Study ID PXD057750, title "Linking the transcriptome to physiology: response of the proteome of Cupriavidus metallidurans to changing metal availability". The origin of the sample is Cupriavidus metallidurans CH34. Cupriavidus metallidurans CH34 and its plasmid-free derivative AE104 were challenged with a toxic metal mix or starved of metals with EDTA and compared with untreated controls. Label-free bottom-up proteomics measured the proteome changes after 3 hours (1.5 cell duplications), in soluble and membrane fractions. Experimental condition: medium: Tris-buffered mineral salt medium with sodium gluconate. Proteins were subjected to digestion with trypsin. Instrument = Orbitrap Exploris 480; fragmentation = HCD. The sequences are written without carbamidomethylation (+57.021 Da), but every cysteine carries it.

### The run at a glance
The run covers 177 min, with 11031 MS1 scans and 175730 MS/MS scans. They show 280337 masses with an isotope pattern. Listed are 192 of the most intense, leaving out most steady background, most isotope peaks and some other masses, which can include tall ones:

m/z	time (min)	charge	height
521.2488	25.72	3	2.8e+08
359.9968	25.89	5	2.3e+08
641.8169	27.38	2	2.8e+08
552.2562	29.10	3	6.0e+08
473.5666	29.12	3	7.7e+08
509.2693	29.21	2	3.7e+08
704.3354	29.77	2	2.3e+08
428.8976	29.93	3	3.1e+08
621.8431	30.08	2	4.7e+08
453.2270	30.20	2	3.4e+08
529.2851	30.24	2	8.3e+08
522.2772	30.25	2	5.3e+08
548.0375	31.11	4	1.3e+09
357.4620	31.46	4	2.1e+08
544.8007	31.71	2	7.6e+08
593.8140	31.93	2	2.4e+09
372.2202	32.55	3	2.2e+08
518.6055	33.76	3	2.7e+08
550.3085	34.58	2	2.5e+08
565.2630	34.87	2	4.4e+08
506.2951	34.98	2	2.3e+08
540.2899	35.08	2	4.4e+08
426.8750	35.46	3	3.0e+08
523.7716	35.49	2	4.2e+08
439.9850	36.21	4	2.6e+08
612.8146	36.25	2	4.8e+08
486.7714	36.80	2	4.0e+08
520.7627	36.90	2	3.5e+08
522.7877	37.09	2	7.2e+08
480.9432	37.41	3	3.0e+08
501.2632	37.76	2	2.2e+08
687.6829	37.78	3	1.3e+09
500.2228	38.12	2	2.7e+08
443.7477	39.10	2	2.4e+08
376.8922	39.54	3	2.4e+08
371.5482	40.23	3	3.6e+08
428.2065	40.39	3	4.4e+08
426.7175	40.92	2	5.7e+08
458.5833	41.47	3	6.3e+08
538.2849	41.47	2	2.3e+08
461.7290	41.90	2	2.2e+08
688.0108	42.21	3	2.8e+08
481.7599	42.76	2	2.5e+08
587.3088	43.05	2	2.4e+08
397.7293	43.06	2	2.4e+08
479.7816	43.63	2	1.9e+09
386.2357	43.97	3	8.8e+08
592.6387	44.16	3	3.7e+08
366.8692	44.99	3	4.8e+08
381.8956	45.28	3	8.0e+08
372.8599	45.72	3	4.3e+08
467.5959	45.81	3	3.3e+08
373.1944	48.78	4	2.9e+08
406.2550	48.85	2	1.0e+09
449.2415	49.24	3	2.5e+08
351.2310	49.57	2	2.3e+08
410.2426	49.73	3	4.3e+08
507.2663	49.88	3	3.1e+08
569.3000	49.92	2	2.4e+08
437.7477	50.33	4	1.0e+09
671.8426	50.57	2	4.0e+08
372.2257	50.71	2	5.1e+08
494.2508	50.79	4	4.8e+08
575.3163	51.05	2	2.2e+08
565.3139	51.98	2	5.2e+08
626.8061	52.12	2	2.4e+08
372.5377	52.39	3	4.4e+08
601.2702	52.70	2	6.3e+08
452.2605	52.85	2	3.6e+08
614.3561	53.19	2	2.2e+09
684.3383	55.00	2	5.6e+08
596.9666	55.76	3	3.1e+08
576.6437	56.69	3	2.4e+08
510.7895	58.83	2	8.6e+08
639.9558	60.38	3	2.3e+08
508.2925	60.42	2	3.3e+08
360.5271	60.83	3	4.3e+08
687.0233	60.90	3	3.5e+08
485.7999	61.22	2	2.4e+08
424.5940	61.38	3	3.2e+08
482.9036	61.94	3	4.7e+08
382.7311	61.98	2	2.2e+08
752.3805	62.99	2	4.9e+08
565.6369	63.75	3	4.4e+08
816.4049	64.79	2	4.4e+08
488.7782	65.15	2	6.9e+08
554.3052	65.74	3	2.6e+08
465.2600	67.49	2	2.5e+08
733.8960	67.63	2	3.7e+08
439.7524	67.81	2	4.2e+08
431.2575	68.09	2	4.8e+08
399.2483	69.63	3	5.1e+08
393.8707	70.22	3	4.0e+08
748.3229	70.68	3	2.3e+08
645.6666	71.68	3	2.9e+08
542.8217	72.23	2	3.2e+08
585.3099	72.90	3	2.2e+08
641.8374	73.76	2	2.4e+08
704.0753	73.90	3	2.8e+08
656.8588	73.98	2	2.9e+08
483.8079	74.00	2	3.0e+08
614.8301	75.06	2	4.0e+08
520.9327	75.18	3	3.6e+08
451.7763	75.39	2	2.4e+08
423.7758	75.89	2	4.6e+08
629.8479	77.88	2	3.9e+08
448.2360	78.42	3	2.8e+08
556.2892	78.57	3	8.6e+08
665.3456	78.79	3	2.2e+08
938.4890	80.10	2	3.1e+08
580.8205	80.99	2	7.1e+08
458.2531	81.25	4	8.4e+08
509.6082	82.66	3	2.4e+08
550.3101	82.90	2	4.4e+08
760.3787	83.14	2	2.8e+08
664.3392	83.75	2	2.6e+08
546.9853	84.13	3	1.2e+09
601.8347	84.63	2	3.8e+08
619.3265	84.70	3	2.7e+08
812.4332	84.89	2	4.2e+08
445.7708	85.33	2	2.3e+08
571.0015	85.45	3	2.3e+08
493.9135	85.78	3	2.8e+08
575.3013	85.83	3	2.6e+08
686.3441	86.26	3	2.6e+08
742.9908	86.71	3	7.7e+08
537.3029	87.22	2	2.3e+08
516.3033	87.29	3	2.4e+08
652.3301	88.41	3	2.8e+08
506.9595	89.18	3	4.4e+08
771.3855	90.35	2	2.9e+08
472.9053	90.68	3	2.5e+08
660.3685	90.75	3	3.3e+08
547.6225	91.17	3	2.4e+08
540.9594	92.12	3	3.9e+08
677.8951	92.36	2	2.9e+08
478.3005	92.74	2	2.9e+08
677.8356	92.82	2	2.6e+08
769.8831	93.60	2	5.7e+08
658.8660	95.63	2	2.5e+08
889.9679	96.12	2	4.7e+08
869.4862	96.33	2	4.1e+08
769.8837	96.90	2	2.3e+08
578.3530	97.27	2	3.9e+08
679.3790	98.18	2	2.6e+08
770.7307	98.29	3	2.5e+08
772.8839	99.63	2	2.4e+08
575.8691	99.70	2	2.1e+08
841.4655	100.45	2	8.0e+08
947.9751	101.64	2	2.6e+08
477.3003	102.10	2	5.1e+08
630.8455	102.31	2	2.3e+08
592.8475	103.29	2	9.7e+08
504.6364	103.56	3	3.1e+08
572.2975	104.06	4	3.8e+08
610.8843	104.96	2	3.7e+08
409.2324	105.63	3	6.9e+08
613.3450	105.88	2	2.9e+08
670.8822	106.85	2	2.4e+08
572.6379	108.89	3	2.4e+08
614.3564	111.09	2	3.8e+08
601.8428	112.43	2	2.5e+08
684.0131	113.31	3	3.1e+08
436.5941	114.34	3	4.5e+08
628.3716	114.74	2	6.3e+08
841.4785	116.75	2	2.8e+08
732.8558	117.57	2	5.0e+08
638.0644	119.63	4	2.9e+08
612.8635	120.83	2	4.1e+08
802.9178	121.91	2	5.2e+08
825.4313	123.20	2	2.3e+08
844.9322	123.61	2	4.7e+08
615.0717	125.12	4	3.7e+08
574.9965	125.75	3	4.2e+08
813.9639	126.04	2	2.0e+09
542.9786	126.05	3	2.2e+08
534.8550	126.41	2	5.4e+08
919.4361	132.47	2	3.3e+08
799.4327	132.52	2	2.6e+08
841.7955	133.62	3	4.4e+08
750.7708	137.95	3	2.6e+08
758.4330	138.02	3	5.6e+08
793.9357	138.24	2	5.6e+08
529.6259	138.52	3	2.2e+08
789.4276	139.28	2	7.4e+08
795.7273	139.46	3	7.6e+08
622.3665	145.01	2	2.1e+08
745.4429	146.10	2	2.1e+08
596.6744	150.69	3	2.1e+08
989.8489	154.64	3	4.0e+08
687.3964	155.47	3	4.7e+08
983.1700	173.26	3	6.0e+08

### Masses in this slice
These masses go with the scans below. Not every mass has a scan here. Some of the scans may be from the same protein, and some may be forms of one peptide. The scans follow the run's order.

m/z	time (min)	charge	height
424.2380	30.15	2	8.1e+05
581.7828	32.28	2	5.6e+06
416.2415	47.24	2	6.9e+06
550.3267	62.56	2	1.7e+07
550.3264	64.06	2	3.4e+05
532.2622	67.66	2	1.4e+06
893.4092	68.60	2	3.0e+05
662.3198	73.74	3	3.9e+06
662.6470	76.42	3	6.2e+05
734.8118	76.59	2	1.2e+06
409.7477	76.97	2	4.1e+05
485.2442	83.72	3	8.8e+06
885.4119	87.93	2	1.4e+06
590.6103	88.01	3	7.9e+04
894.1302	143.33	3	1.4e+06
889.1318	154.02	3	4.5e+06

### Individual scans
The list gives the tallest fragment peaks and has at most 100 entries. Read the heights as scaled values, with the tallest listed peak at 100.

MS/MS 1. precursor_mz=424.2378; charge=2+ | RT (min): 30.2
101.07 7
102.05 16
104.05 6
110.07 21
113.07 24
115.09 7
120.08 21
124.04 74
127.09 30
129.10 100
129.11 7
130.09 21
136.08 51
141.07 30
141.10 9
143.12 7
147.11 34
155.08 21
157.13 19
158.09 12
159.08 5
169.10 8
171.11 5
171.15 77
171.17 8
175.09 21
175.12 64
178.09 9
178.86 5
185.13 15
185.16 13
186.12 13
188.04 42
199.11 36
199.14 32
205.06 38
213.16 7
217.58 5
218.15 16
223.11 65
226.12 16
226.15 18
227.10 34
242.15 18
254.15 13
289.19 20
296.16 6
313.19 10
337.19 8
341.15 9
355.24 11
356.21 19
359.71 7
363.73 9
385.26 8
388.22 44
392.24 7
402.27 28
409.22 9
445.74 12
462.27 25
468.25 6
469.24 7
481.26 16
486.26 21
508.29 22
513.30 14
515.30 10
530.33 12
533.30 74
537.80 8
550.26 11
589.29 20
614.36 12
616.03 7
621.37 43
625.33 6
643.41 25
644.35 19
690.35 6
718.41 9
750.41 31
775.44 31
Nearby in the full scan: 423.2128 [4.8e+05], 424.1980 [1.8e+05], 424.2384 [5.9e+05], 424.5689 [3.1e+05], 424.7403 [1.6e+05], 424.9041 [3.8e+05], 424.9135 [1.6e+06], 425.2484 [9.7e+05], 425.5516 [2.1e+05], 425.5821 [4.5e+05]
Assignments:
y1 +K: 147.11
y2 +A: 218.15
y3 +A: 289.19
y4 +L: 402.27
y5 +Q: 530.33
y6 +I: 643.41
b2 +GM[+15.9949]: 205.06
y1-H2O: 129.10
y1-NH3: 130.09
y5-NH3: 513.30
b2-CH4SO: 141.07
b3-CH4SO: 254.15
imm Q: 101.07
imm M: 104.05
Call: GM[+15.9949]IQLAAK (fairly high)

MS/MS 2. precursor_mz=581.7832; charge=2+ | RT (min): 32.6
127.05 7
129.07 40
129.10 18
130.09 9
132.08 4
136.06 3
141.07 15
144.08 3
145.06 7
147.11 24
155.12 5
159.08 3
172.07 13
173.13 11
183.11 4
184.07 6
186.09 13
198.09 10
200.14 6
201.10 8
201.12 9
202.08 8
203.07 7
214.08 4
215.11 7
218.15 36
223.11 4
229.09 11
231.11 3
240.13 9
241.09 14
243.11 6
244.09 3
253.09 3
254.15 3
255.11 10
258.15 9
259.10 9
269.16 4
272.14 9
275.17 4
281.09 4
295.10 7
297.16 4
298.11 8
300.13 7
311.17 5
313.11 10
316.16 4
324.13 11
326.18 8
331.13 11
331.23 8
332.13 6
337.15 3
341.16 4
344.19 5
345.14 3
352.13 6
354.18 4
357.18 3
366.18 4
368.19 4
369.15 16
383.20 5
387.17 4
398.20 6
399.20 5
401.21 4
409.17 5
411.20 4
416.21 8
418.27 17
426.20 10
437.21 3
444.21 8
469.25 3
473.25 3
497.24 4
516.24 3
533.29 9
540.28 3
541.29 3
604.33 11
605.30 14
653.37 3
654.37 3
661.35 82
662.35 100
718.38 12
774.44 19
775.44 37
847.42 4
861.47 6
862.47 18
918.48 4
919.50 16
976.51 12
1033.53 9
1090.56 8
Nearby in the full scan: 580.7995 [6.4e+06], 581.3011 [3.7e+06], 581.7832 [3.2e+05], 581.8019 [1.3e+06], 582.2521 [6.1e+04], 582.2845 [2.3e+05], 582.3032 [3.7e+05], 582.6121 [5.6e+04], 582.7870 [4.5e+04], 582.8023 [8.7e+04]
Assignments:
y1 +K: 147.11
y2 +Q: 275.17
y6: 605.30
y7 +L: 718.38
y8 +E: 847.42
b2 +SD: 203.07
b3 +L: 316.16
y1-H2O: 129.10
y1-NH3: 130.09
y2-NH3: 258.15
Call: SDLELGGTDQK (fairly high)
Further peaks fit a co-eluting peptide: AGGGGSIGADSIAK, charge 2, m/z 580.80; its peaks: b2 129.07, b3 186.09, y2 218.15, b4 243.11, b5 300.13, y3 331.23, y4 418.27, y6 604.33, y7 661.35, y8 774.44, y9 861.47

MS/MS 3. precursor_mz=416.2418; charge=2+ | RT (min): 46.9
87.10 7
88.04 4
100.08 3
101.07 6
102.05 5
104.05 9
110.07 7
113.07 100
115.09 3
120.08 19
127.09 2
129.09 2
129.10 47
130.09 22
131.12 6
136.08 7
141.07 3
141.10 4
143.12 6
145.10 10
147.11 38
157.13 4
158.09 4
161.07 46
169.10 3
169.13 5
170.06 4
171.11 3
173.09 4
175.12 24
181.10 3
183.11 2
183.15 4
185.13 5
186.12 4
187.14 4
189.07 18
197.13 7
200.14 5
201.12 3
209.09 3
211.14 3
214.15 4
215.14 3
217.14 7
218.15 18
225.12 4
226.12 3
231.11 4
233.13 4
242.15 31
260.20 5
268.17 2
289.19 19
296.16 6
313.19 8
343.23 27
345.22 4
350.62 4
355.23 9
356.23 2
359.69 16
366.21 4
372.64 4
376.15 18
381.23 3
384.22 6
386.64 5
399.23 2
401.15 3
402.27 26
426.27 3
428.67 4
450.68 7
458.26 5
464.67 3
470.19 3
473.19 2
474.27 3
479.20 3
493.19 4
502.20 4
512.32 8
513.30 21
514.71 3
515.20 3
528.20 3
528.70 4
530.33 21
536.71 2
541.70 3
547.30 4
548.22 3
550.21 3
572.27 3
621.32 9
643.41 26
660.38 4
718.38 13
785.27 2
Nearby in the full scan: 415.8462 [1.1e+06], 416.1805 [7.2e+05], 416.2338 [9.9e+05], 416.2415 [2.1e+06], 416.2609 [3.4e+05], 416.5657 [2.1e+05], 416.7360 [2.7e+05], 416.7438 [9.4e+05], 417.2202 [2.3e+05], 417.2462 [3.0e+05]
Against scan 1, the neutral mass is about 15.99 Da lighter. Recurring here: scan 1's y1, y2, y3, y4, y5 and y6. Moved by the same mass: that scan's b2 to 189.07.
Assignments:
y1 +K: 147.11
y2 +A: 218.15
y3 +A: 289.19
y4 +L: 402.27
y5 +Q: 530.33
y6 +I: 643.41
b2 +GM: 189.07
y1-H2O: 129.10
y1-NH3: 130.09
y2-H2O: 200.14
y2-NH3: 201.12
y5-NH3: 513.30
a2: 161.07
QLA internal: 313.19
IQL internal: 355.23
QLAA internal: 384.22
IQLA internal: 426.27
imm Q: 101.07
imm M: 104.05
Call: GMIQLAAK (high)

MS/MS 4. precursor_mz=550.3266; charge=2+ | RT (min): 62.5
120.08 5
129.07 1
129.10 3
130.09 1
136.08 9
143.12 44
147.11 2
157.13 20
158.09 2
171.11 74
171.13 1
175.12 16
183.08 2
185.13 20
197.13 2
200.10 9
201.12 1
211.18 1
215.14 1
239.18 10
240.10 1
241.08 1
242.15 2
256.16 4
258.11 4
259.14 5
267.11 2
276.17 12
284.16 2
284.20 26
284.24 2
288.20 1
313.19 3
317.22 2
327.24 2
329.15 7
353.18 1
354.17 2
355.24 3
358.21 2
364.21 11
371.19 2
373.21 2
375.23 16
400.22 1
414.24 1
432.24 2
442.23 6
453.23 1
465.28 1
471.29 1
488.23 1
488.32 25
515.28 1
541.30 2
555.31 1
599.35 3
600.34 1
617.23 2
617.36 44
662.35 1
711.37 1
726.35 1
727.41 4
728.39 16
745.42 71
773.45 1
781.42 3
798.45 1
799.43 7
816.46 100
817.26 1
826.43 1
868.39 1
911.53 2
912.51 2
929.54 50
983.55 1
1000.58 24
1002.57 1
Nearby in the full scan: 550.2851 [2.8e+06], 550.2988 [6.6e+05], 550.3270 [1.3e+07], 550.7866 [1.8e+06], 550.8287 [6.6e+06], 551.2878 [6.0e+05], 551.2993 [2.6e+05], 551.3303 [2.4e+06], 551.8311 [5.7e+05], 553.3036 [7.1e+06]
Assignments:
y1 +R: 175.12
y2 +T: 276.17
y3 +V: 375.23
y4 +I: 488.32
y5 +E: 617.36
y6 +Q: 745.42
y6^2: 373.21
y7 +A: 816.46
y8 +L: 929.54
y8^2: 465.28
y9 +A: 1000.58
b2 +VA: 171.11
b3 +L: 284.20
b4 +A: 355.24
y1-NH3: 158.09
y2-NH3: 259.14
y3-NH3: 358.21
y4-NH3: 471.29
y5-H2O: 599.35
y5-NH3: 600.34
y6-H2O: 727.41
y6-NH3: 728.39
y6-H2O^2: 364.21
y7-H2O: 798.45
y7-NH3: 799.43
y7-NH3^2: 400.22
y8-H2O: 911.53
y8-NH3: 912.51
y9-NH3: 983.55
a2: 143.12
a4: 327.24
AL-CO internal: 157.13
AL internal: 185.13
AQ internal: 200.10
VT internal: 201.12
QE-H2O internal: 240.10
ALA internal: 256.16
QE internal: 258.11
LAQ internal: 313.19
AQE internal: 329.15
QEI-H2O internal: 353.18
QEI internal: 371.19
LAQE internal: 442.23
Call: VALAQEIVTR (high)

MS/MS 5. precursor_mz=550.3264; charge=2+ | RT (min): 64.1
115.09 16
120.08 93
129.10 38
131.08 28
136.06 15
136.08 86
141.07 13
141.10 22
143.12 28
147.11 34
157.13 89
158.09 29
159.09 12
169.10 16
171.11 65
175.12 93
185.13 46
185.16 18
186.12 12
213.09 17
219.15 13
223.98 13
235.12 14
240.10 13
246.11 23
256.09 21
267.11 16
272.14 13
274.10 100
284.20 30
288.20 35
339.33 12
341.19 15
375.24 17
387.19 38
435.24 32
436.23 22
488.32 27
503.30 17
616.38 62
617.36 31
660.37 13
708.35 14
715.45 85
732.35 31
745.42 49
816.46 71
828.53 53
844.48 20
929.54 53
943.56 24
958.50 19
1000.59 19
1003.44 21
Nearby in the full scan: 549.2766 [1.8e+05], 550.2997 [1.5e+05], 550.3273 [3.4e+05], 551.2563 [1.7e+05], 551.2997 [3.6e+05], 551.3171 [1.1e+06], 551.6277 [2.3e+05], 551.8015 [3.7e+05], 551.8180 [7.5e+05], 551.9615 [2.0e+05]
Same precursor as scan 4, but 2 min later. The peaks in common include that scan's y1, y3, y4, y5, y6, y7, y8 and y9.
Assignments:
y1 +R: 175.12
y3 +VT: 375.24
y4 +I: 488.32
y5 +E: 617.36
y6 +Q: 745.42
y7 +A: 816.46
y8 +L: 929.54
y9 +A: 1000.59
b2 +VA: 171.11
b3 +L: 284.20
y1-NH3: 158.09
a2: 143.12
Call: VALAQEIVTR (high)

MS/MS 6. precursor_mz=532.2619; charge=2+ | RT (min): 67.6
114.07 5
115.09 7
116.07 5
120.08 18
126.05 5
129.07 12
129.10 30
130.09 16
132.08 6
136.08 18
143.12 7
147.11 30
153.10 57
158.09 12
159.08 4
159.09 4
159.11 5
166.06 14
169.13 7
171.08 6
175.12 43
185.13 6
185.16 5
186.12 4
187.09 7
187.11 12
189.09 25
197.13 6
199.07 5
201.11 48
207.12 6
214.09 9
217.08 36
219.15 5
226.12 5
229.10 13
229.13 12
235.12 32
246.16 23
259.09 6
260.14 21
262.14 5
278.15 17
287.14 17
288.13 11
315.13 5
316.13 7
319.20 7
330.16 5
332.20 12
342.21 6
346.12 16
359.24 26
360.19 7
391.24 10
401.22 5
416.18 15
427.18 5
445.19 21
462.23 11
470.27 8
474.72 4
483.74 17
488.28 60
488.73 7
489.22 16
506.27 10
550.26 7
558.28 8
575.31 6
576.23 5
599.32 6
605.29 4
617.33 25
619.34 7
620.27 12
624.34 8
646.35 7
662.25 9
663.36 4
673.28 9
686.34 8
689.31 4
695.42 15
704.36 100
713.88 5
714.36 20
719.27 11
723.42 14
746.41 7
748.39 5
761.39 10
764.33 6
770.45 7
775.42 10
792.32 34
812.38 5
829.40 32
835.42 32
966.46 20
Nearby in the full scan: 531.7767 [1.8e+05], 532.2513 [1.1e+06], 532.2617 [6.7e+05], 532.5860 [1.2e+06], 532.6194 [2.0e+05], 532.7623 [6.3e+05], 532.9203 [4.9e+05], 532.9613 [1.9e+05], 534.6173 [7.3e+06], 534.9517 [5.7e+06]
Assignments:
y1 +K: 147.11
y2 +M: 278.15
y3 +L: 391.24
y4 +D: 506.27
y5 +I: 619.34
y6 +E: 748.39
y7 +S: 835.42
y8 +M: 966.46
y8^2: 483.74
b2 +PM: 229.10
b3 +S: 316.13
b6 +EID: 673.28
y1-H2O: 129.10
y1-NH3: 130.09
a2: 201.11
a3: 288.13
Call: PMSEIDLMK (high)

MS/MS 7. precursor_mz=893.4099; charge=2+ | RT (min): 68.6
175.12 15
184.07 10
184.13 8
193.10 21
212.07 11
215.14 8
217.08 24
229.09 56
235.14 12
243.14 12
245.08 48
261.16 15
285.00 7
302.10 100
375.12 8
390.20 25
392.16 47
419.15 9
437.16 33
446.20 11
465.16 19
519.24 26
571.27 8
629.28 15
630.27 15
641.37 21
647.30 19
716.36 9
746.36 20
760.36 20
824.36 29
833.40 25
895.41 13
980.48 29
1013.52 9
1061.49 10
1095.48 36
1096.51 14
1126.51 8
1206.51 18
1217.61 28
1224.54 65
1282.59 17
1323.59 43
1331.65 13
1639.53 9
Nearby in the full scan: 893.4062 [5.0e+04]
Assignments:
y7: 824.36
y8 +A: 895.41
y11 +VTE: 1224.54
b2 +NN: 229.09
b3 +Y: 392.16
y7-CH4SO: 760.36
y10-CH4SO: 1061.49
b2-NH3: 212.07
b3-NH3: 375.12
Call: NNYIGVTEAPNDM[+15.9949]FGK (fairly high)
Further peaks fit a co-eluting peptide: DEGYVEDFSVQEEGGK, charge 2, m/z 894.38; its peaks: b2 245.08, y3 261.16, b3 302.10, y4 390.20, b4 465.16, y5 519.24, y6 647.30, y7 746.36, y8 833.40, y9 980.48

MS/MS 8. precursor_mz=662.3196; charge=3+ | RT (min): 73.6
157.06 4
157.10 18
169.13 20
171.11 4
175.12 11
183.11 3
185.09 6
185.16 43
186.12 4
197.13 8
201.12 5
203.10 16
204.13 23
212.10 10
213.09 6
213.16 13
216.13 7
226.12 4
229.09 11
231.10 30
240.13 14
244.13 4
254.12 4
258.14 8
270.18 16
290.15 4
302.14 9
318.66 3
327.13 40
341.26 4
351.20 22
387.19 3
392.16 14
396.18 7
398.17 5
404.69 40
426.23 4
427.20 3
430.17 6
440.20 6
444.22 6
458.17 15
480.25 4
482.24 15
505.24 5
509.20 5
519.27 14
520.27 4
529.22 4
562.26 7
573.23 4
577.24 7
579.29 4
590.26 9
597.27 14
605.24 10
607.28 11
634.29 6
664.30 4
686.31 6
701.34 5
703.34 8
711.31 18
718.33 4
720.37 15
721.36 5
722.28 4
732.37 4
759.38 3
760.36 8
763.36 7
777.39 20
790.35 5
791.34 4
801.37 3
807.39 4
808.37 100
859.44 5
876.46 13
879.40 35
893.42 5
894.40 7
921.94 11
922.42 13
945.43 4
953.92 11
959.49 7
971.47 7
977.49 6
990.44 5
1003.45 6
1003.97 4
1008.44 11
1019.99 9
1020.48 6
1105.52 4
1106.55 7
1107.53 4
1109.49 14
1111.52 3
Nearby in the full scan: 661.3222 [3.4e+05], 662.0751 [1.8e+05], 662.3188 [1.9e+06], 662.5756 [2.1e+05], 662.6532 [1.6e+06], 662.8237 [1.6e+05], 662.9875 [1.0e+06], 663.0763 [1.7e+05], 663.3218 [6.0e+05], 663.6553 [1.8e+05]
Assignments:
y2 +GK: 204.13
y3 +F: 351.20
y4 +M: 482.24
y5 +D: 597.27
y6 +N: 711.31
y7 +P: 808.37
y7^2: 404.69
y8 +A: 879.40
y8^2: 440.20
y9 +E: 1008.44
y10 +T: 1109.49
b2 +SK: 216.13
b4 +NN: 444.22
b5 +Y: 607.28
b6 +I: 720.37
b7 +G: 777.39
b8 +V: 876.46
b10 +TE: 1106.55
y2-H2O: 186.12
y7-H2O: 790.35
y7-NH3: 791.34
y7-NH3^2: 396.18
y9-H2O: 990.44
b4-NH3: 427.20
b5-NH3: 590.26
b6-NH3: 703.34
b7-H2O: 759.38
b7-NH3: 760.36
b9-H2O: 959.49
b9-H2O^2: 480.25
a5: 579.29
GV internal: 157.10
IG internal: 171.11
VT-H2O internal: 183.11
VT internal: 201.12
TE-CO internal: 203.10
PN internal: 212.10
TE-H2O internal: 213.09
NN internal: 229.09
TE internal: 231.10
GVT-H2O internal: 240.13
GVT internal: 258.14
IGV internal: 270.18
TEA internal: 302.14
PND internal: 327.13
GVTE internal: 387.19
NNY internal: 392.16
APND internal: 398.17
PNDM internal: 458.17
NNYI internal: 505.24
PNDMF internal: 605.24
Call: SKNNYIGVTEAPNDMFGK (high)

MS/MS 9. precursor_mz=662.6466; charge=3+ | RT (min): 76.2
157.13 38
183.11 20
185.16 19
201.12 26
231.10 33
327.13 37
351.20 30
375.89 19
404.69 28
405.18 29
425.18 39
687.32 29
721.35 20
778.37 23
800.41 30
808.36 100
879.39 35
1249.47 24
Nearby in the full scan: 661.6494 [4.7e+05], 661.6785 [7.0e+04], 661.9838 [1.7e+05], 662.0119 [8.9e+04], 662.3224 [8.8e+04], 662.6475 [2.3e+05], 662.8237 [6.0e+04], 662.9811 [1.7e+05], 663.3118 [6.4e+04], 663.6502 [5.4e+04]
Assignments:
y3 +FGK: 351.20
y7: 808.36
y7^2: 404.69
y8 +A: 879.39
b6: 721.35
b7 +G: 778.37
VT-H2O internal: 183.11
VT internal: 201.12
TE internal: 231.10
PND internal: 327.13
Call: SKNN[+0.9840]YIGVTEAPNDMFGK (very low) or SKN[+0.9840]NYIGVTEAPNDMFGK (very low)

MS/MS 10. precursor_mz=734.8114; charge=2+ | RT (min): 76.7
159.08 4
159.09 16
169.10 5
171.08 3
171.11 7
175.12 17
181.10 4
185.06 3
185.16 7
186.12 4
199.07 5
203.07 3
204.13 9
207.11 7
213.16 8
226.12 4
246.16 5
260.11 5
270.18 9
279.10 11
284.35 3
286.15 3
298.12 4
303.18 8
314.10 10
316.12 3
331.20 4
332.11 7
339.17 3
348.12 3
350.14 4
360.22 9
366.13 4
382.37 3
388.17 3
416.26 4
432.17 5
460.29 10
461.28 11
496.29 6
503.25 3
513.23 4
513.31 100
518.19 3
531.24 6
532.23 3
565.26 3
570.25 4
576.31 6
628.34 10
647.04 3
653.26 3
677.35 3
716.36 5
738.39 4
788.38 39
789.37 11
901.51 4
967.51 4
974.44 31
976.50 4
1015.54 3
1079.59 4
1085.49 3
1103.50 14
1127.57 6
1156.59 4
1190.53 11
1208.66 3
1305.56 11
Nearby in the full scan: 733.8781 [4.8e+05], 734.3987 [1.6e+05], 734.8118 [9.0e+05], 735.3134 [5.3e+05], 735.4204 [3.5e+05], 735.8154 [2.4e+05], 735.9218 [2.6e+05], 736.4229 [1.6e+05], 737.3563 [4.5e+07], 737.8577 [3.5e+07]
Assignments:
y1 +R: 175.12
y2 +A: 246.16
y3 +G: 303.18
y4 +L: 416.26
y5 +P: 513.31
y6 +D: 628.34
y7 +C: 788.38
y8 +W: 974.44
y9 +E: 1103.50
y10 +S: 1190.53
y11 +N[+0.9840]: 1305.56
b2 +YN[+0.9840]: 279.10
b3 +S: 366.13
y3-NH3: 286.15
y5-NH3: 496.29
y9-H2O: 1085.49
b3-H2O: 348.12
LG internal: 171.11
N[+0.9840]S-H2O internal: 185.06
N[+0.9840]S internal: 203.07
N[+0.9840]SE-H2O internal: 314.10
N[+0.9840]SE internal: 332.11
N[+0.9840]SEW internal: 518.19
imm W: 159.09
Call: YN[+0.9840]SEWCDPLGAR (high)

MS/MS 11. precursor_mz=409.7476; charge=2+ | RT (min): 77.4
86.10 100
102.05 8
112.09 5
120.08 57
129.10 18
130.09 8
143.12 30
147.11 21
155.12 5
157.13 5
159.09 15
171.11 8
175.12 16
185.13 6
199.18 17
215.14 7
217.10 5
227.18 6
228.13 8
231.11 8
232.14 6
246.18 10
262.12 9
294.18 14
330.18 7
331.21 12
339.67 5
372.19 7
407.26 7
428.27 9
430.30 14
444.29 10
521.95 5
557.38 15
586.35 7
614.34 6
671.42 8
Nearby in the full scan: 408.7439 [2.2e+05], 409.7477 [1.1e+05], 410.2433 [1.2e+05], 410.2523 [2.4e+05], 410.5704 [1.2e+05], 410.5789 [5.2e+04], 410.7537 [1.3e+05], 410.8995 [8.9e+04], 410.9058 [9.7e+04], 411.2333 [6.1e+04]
Assignments:
y1 +R: 175.12
y2 +G: 232.14
y3 +V: 331.21
y4 +L: 444.29
y5 +L: 557.38
y6 +N: 671.42
b2 +FN: 262.12
LL-CO internal: 199.18
LL internal: 227.18
NL internal: 228.13
imm L/I: 86.10
imm R-NH3: 112.09
imm F: 120.08
Call: FNLLVGR (high)

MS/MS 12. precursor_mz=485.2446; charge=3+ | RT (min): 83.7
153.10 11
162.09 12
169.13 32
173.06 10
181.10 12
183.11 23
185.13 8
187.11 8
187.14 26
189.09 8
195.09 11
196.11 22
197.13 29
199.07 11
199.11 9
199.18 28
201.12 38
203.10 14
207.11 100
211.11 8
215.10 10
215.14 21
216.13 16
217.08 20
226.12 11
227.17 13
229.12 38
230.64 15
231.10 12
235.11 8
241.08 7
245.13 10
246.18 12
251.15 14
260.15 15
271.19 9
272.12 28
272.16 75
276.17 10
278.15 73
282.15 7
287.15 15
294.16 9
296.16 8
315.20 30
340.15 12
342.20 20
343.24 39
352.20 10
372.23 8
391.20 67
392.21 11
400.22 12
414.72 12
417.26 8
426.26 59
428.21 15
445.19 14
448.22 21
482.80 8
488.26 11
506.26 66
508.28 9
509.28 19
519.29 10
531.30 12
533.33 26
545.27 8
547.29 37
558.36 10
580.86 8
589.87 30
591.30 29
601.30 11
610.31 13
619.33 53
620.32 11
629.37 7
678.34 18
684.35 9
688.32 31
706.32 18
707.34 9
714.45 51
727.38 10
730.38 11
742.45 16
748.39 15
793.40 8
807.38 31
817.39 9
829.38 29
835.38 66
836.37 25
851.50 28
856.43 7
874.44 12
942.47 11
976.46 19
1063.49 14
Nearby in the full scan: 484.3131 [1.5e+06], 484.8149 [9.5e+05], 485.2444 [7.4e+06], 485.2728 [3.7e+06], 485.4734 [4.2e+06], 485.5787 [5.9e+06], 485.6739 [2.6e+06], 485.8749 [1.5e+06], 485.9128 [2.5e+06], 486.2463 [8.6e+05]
Relative to scan 6, this peptide measures about 390.20 Da heavier. The peaks in common include that scan's y2, y4 and y6. Moved by the same mass: scan 6's b6 to 1063.49 (b9 here).
Assignments:
y2 +MK: 278.15
y4 +DL: 506.26
y6 +EI: 748.39
y10^2: 610.31
b2 +SF: 235.11
b3 +R: 391.20
b3^2: 196.11
b4 +P: 488.26
b7 +MSE: 835.38
b9 +ID: 1063.49
y6-H2O: 730.38
b5-H2O: 601.30
b6-H2O: 688.32
a2: 207.11
a7: 807.38
IDL internal: 342.20
SEID internal: 445.19
Call: SFRPMSEIDLMK (high)

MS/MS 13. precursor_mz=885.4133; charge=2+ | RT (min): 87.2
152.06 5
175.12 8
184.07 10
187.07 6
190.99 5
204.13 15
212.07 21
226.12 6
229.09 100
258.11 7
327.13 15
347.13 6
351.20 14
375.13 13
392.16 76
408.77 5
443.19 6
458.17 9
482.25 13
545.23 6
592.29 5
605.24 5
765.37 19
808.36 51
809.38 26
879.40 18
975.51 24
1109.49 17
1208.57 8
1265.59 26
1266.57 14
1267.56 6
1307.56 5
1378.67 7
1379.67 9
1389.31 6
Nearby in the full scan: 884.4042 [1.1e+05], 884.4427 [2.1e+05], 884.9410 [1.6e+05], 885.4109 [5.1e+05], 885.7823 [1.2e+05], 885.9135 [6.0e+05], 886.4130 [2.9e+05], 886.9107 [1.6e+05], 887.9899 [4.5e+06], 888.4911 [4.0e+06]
Compared with scan 7, the neutral mass is about 15.99 Da lighter. Shared peaks include scan 7's b2 and b3. Moved by the same mass: that scan's y7 to 808.36, y8 to 879.40.
Assignments:
y2 +GK: 204.13
y3 +F: 351.20
y4 +M: 482.25
y7 +PND: 808.36
y8 +A: 879.40
y10 +TE: 1109.49
y11 +V: 1208.57
y12 +G: 1265.59
y13 +I: 1378.67
b2 +NN: 229.09
b3 +Y: 392.16
b2-NH3: 212.07
b3-NH3: 375.13
b5-NH3: 545.23
PND internal: 327.13
PNDMF internal: 605.24
y13 M+1: 1379.67
Call: NNYIGVTEAPNDMFGK (high)

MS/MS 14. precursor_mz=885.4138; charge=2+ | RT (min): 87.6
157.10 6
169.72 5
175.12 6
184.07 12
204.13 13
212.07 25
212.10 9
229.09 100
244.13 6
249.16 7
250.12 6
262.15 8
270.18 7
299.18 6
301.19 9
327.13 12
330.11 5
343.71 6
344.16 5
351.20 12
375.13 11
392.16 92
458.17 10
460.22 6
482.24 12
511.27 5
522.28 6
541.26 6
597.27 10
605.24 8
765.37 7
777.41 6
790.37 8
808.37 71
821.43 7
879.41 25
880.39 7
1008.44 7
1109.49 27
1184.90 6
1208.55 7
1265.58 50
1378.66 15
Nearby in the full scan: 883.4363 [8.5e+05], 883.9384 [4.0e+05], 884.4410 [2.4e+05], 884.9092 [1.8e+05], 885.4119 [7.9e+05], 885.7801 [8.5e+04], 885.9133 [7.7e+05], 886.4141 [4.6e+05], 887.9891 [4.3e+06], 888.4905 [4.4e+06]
The same precursor as scan 13 and at about the same time. Shared peaks include scan 13's y3, y4, y7, y8, y10, y11, y12 and y13.
Assignments:
y2 +GK: 204.13
y3 +F: 351.20
y4 +M: 482.24
y5 +D: 597.27
y7 +PN: 808.37
y8 +A: 879.41
y9 +E: 1008.44
y10 +T: 1109.49
y11 +V: 1208.55
y12 +G: 1265.58
y13 +I: 1378.66
b2 +NN: 229.09
b3 +Y: 392.16
b2-NH3: 212.07
b3-NH3: 375.13
GV internal: 157.10
PN internal: 212.10
IGV internal: 270.18
PND internal: 327.13
PNDM internal: 458.17
PNDMF internal: 605.24
Call: NNYIGVTEAPNDMFGK (high)

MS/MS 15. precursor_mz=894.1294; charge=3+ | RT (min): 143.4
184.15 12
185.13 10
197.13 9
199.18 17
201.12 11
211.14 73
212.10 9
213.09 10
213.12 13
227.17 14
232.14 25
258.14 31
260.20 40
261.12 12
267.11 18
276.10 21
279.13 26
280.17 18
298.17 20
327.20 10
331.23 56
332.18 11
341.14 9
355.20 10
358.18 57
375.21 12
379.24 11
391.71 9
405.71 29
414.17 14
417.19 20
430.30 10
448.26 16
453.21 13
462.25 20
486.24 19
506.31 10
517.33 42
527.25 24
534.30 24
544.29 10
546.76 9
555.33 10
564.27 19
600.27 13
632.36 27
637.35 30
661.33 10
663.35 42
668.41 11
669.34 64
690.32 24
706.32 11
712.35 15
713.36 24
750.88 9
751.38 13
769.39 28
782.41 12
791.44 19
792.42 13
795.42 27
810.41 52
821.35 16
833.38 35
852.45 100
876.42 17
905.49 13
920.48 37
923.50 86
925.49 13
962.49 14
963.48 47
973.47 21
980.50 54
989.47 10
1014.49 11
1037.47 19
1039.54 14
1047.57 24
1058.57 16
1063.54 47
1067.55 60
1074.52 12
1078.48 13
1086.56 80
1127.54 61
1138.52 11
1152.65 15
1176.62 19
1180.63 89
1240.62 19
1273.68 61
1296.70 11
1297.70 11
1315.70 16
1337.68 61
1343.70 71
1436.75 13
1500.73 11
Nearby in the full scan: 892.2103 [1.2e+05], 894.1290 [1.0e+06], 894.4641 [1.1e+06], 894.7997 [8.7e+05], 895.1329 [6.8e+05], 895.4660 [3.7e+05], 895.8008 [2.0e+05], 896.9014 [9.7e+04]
Assignments:
y2 +LK: 260.20
y3 +A: 331.23
y4 +V: 430.30
y5 +S: 517.33
y6 +D: 632.36
y7 +Y: 795.42
y8 +G: 852.45
y9 +Q: 980.50
y10 +M[+15.9949]: 1127.54
y10^2: 564.27
y11 +L: 1240.62
y12 +P: 1337.68
y12^2: 669.34
y13 +Y: 1500.73
y13^2: 750.88
y18^2: 1063.54
b3 +SGI: 258.14
b4 +P: 355.20
b8: 791.44
b9 +E: 920.48
b10 +F: 1067.55
b11 +L: 1180.63
b12 +Y: 1343.70
y9-H2O: 962.49
y9-NH3: 963.48
y11-CH4SO: 1176.62
y12-CH4SO: 1273.68
y12-CH4SO^2: 637.35
y13-CH4SO: 1436.75
b12-H2O^2: 663.35
a4: 327.20
a12: 1315.70
AL internal: 185.13
IS internal: 201.12
IP internal: 211.14
YP internal: 261.12
HE internal: 267.11
M[+15.9949]Q internal: 276.10
PIS-H2O internal: 280.17
PIS internal: 298.17
PLM[+15.9949] internal: 358.18
SVHE internal: 453.21
PLM[+15.9949]Q internal: 486.24
PISVH internal: 534.30
PLM[+15.9949]QGY internal: 706.32
y13^2 M+1: 751.38
Call: SGIPISVHEFLYPLM[+15.9949]QGYDSVALK (high)

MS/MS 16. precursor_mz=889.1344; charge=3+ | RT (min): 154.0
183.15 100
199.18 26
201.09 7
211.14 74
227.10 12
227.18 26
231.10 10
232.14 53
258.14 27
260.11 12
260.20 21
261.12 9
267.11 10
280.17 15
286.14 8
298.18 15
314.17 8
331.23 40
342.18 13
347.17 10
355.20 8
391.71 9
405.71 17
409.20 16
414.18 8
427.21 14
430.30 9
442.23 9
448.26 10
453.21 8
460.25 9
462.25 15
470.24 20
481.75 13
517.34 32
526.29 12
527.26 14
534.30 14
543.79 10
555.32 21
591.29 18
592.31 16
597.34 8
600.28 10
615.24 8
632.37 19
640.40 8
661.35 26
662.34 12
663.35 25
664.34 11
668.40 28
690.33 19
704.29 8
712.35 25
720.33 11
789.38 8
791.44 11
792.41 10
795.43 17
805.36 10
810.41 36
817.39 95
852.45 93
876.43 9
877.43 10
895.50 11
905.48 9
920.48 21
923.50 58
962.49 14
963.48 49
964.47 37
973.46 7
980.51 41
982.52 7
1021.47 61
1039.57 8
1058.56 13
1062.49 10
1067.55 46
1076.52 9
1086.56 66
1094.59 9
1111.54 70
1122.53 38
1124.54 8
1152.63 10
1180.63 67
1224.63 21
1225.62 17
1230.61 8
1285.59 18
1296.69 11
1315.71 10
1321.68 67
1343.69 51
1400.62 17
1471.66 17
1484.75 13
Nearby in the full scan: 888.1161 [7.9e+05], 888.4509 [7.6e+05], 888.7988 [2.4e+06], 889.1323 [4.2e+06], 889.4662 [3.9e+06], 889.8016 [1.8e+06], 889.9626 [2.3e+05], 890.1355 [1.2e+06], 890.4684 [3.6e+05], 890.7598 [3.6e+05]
Assignments:
y2 +LK: 260.20
y3 +A: 331.23
y4 +V: 430.30
y5 +S: 517.34
y7 +YD: 795.43
y8 +G: 852.45
y9 +Q: 980.51
y10 +M: 1111.54
y11 +L: 1224.63
y12 +P: 1321.68
y12^2: 661.35
y13 +Y: 1484.75
b3 +SGI: 258.14
b4 +P: 355.20
b6 +IS: 555.32
b8 +VH: 791.44
b9 +E: 920.48
b10 +F: 1067.55
b11 +L: 1180.63
b12 +Y: 1343.69
y9-H2O: 962.49
y9-NH3: 963.48
y9-H2O^2: 481.75
b12-H2O^2: 663.35
a12: 1315.71
PIS-H2O internal: 280.17
PIS internal: 298.18
PLM internal: 342.18
HEF internal: 414.18
SVHE internal: 453.21
PISVH internal: 534.30
PLMQGY internal: 690.33
Call: SGIPISVHEFLYPLMQGYDSVALK picked at isotope +1 (high)

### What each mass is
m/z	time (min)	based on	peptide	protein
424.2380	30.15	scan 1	GM[+15.9949]IQLAAK	tyrS
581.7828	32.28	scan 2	SDLELGGTDQK	tyrS
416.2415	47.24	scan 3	GMIQLAAK	tyrS
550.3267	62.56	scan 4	VALAQEIVTR	tyrS
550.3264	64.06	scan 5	VALAQEIVTR	tyrS
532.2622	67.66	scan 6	PMSEIDLMK	tyrS
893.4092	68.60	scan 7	NNYIGVTEAPNDM[+15.9949]FGK	tyrS
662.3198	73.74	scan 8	SKNNYIGVTEAPNDMFGK	tyrS
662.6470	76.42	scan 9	SKNN[+0.9840]YIGVTEAPNDMFGK (only a guess)	tyrS, if the peptide is right
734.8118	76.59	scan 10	YN[+0.9840]SEWCDPLGAR	tyrS
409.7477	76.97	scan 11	FNLLVGR	tyrS
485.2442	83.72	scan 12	SFRPMSEIDLMK	tyrS
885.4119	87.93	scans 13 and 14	NNYIGVTEAPNDMFGK	tyrS
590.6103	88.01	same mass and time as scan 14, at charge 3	NNYIGVTEAPNDMFGK	tyrS
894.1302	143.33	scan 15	SGIPISVHEFLYPLM[+15.9949]QGYDSVALK	tyrS
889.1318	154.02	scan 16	SGIPISVHEFLYPLMQGYDSVALK picked at isotope +1	tyrS

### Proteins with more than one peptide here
- Scans 1, 2, 3, 4, 5, 6, 7, 8, 10, 11, 12, 13, 14, 15 and 16: 10 peptides of Tyrosine--tRNA ligase (tyrS, Q1LRC3). These scans cover residues 139-158, 176-217, 248-265, 282-293 and 307-316 of its 413 residues. Scan 9 may belong here too.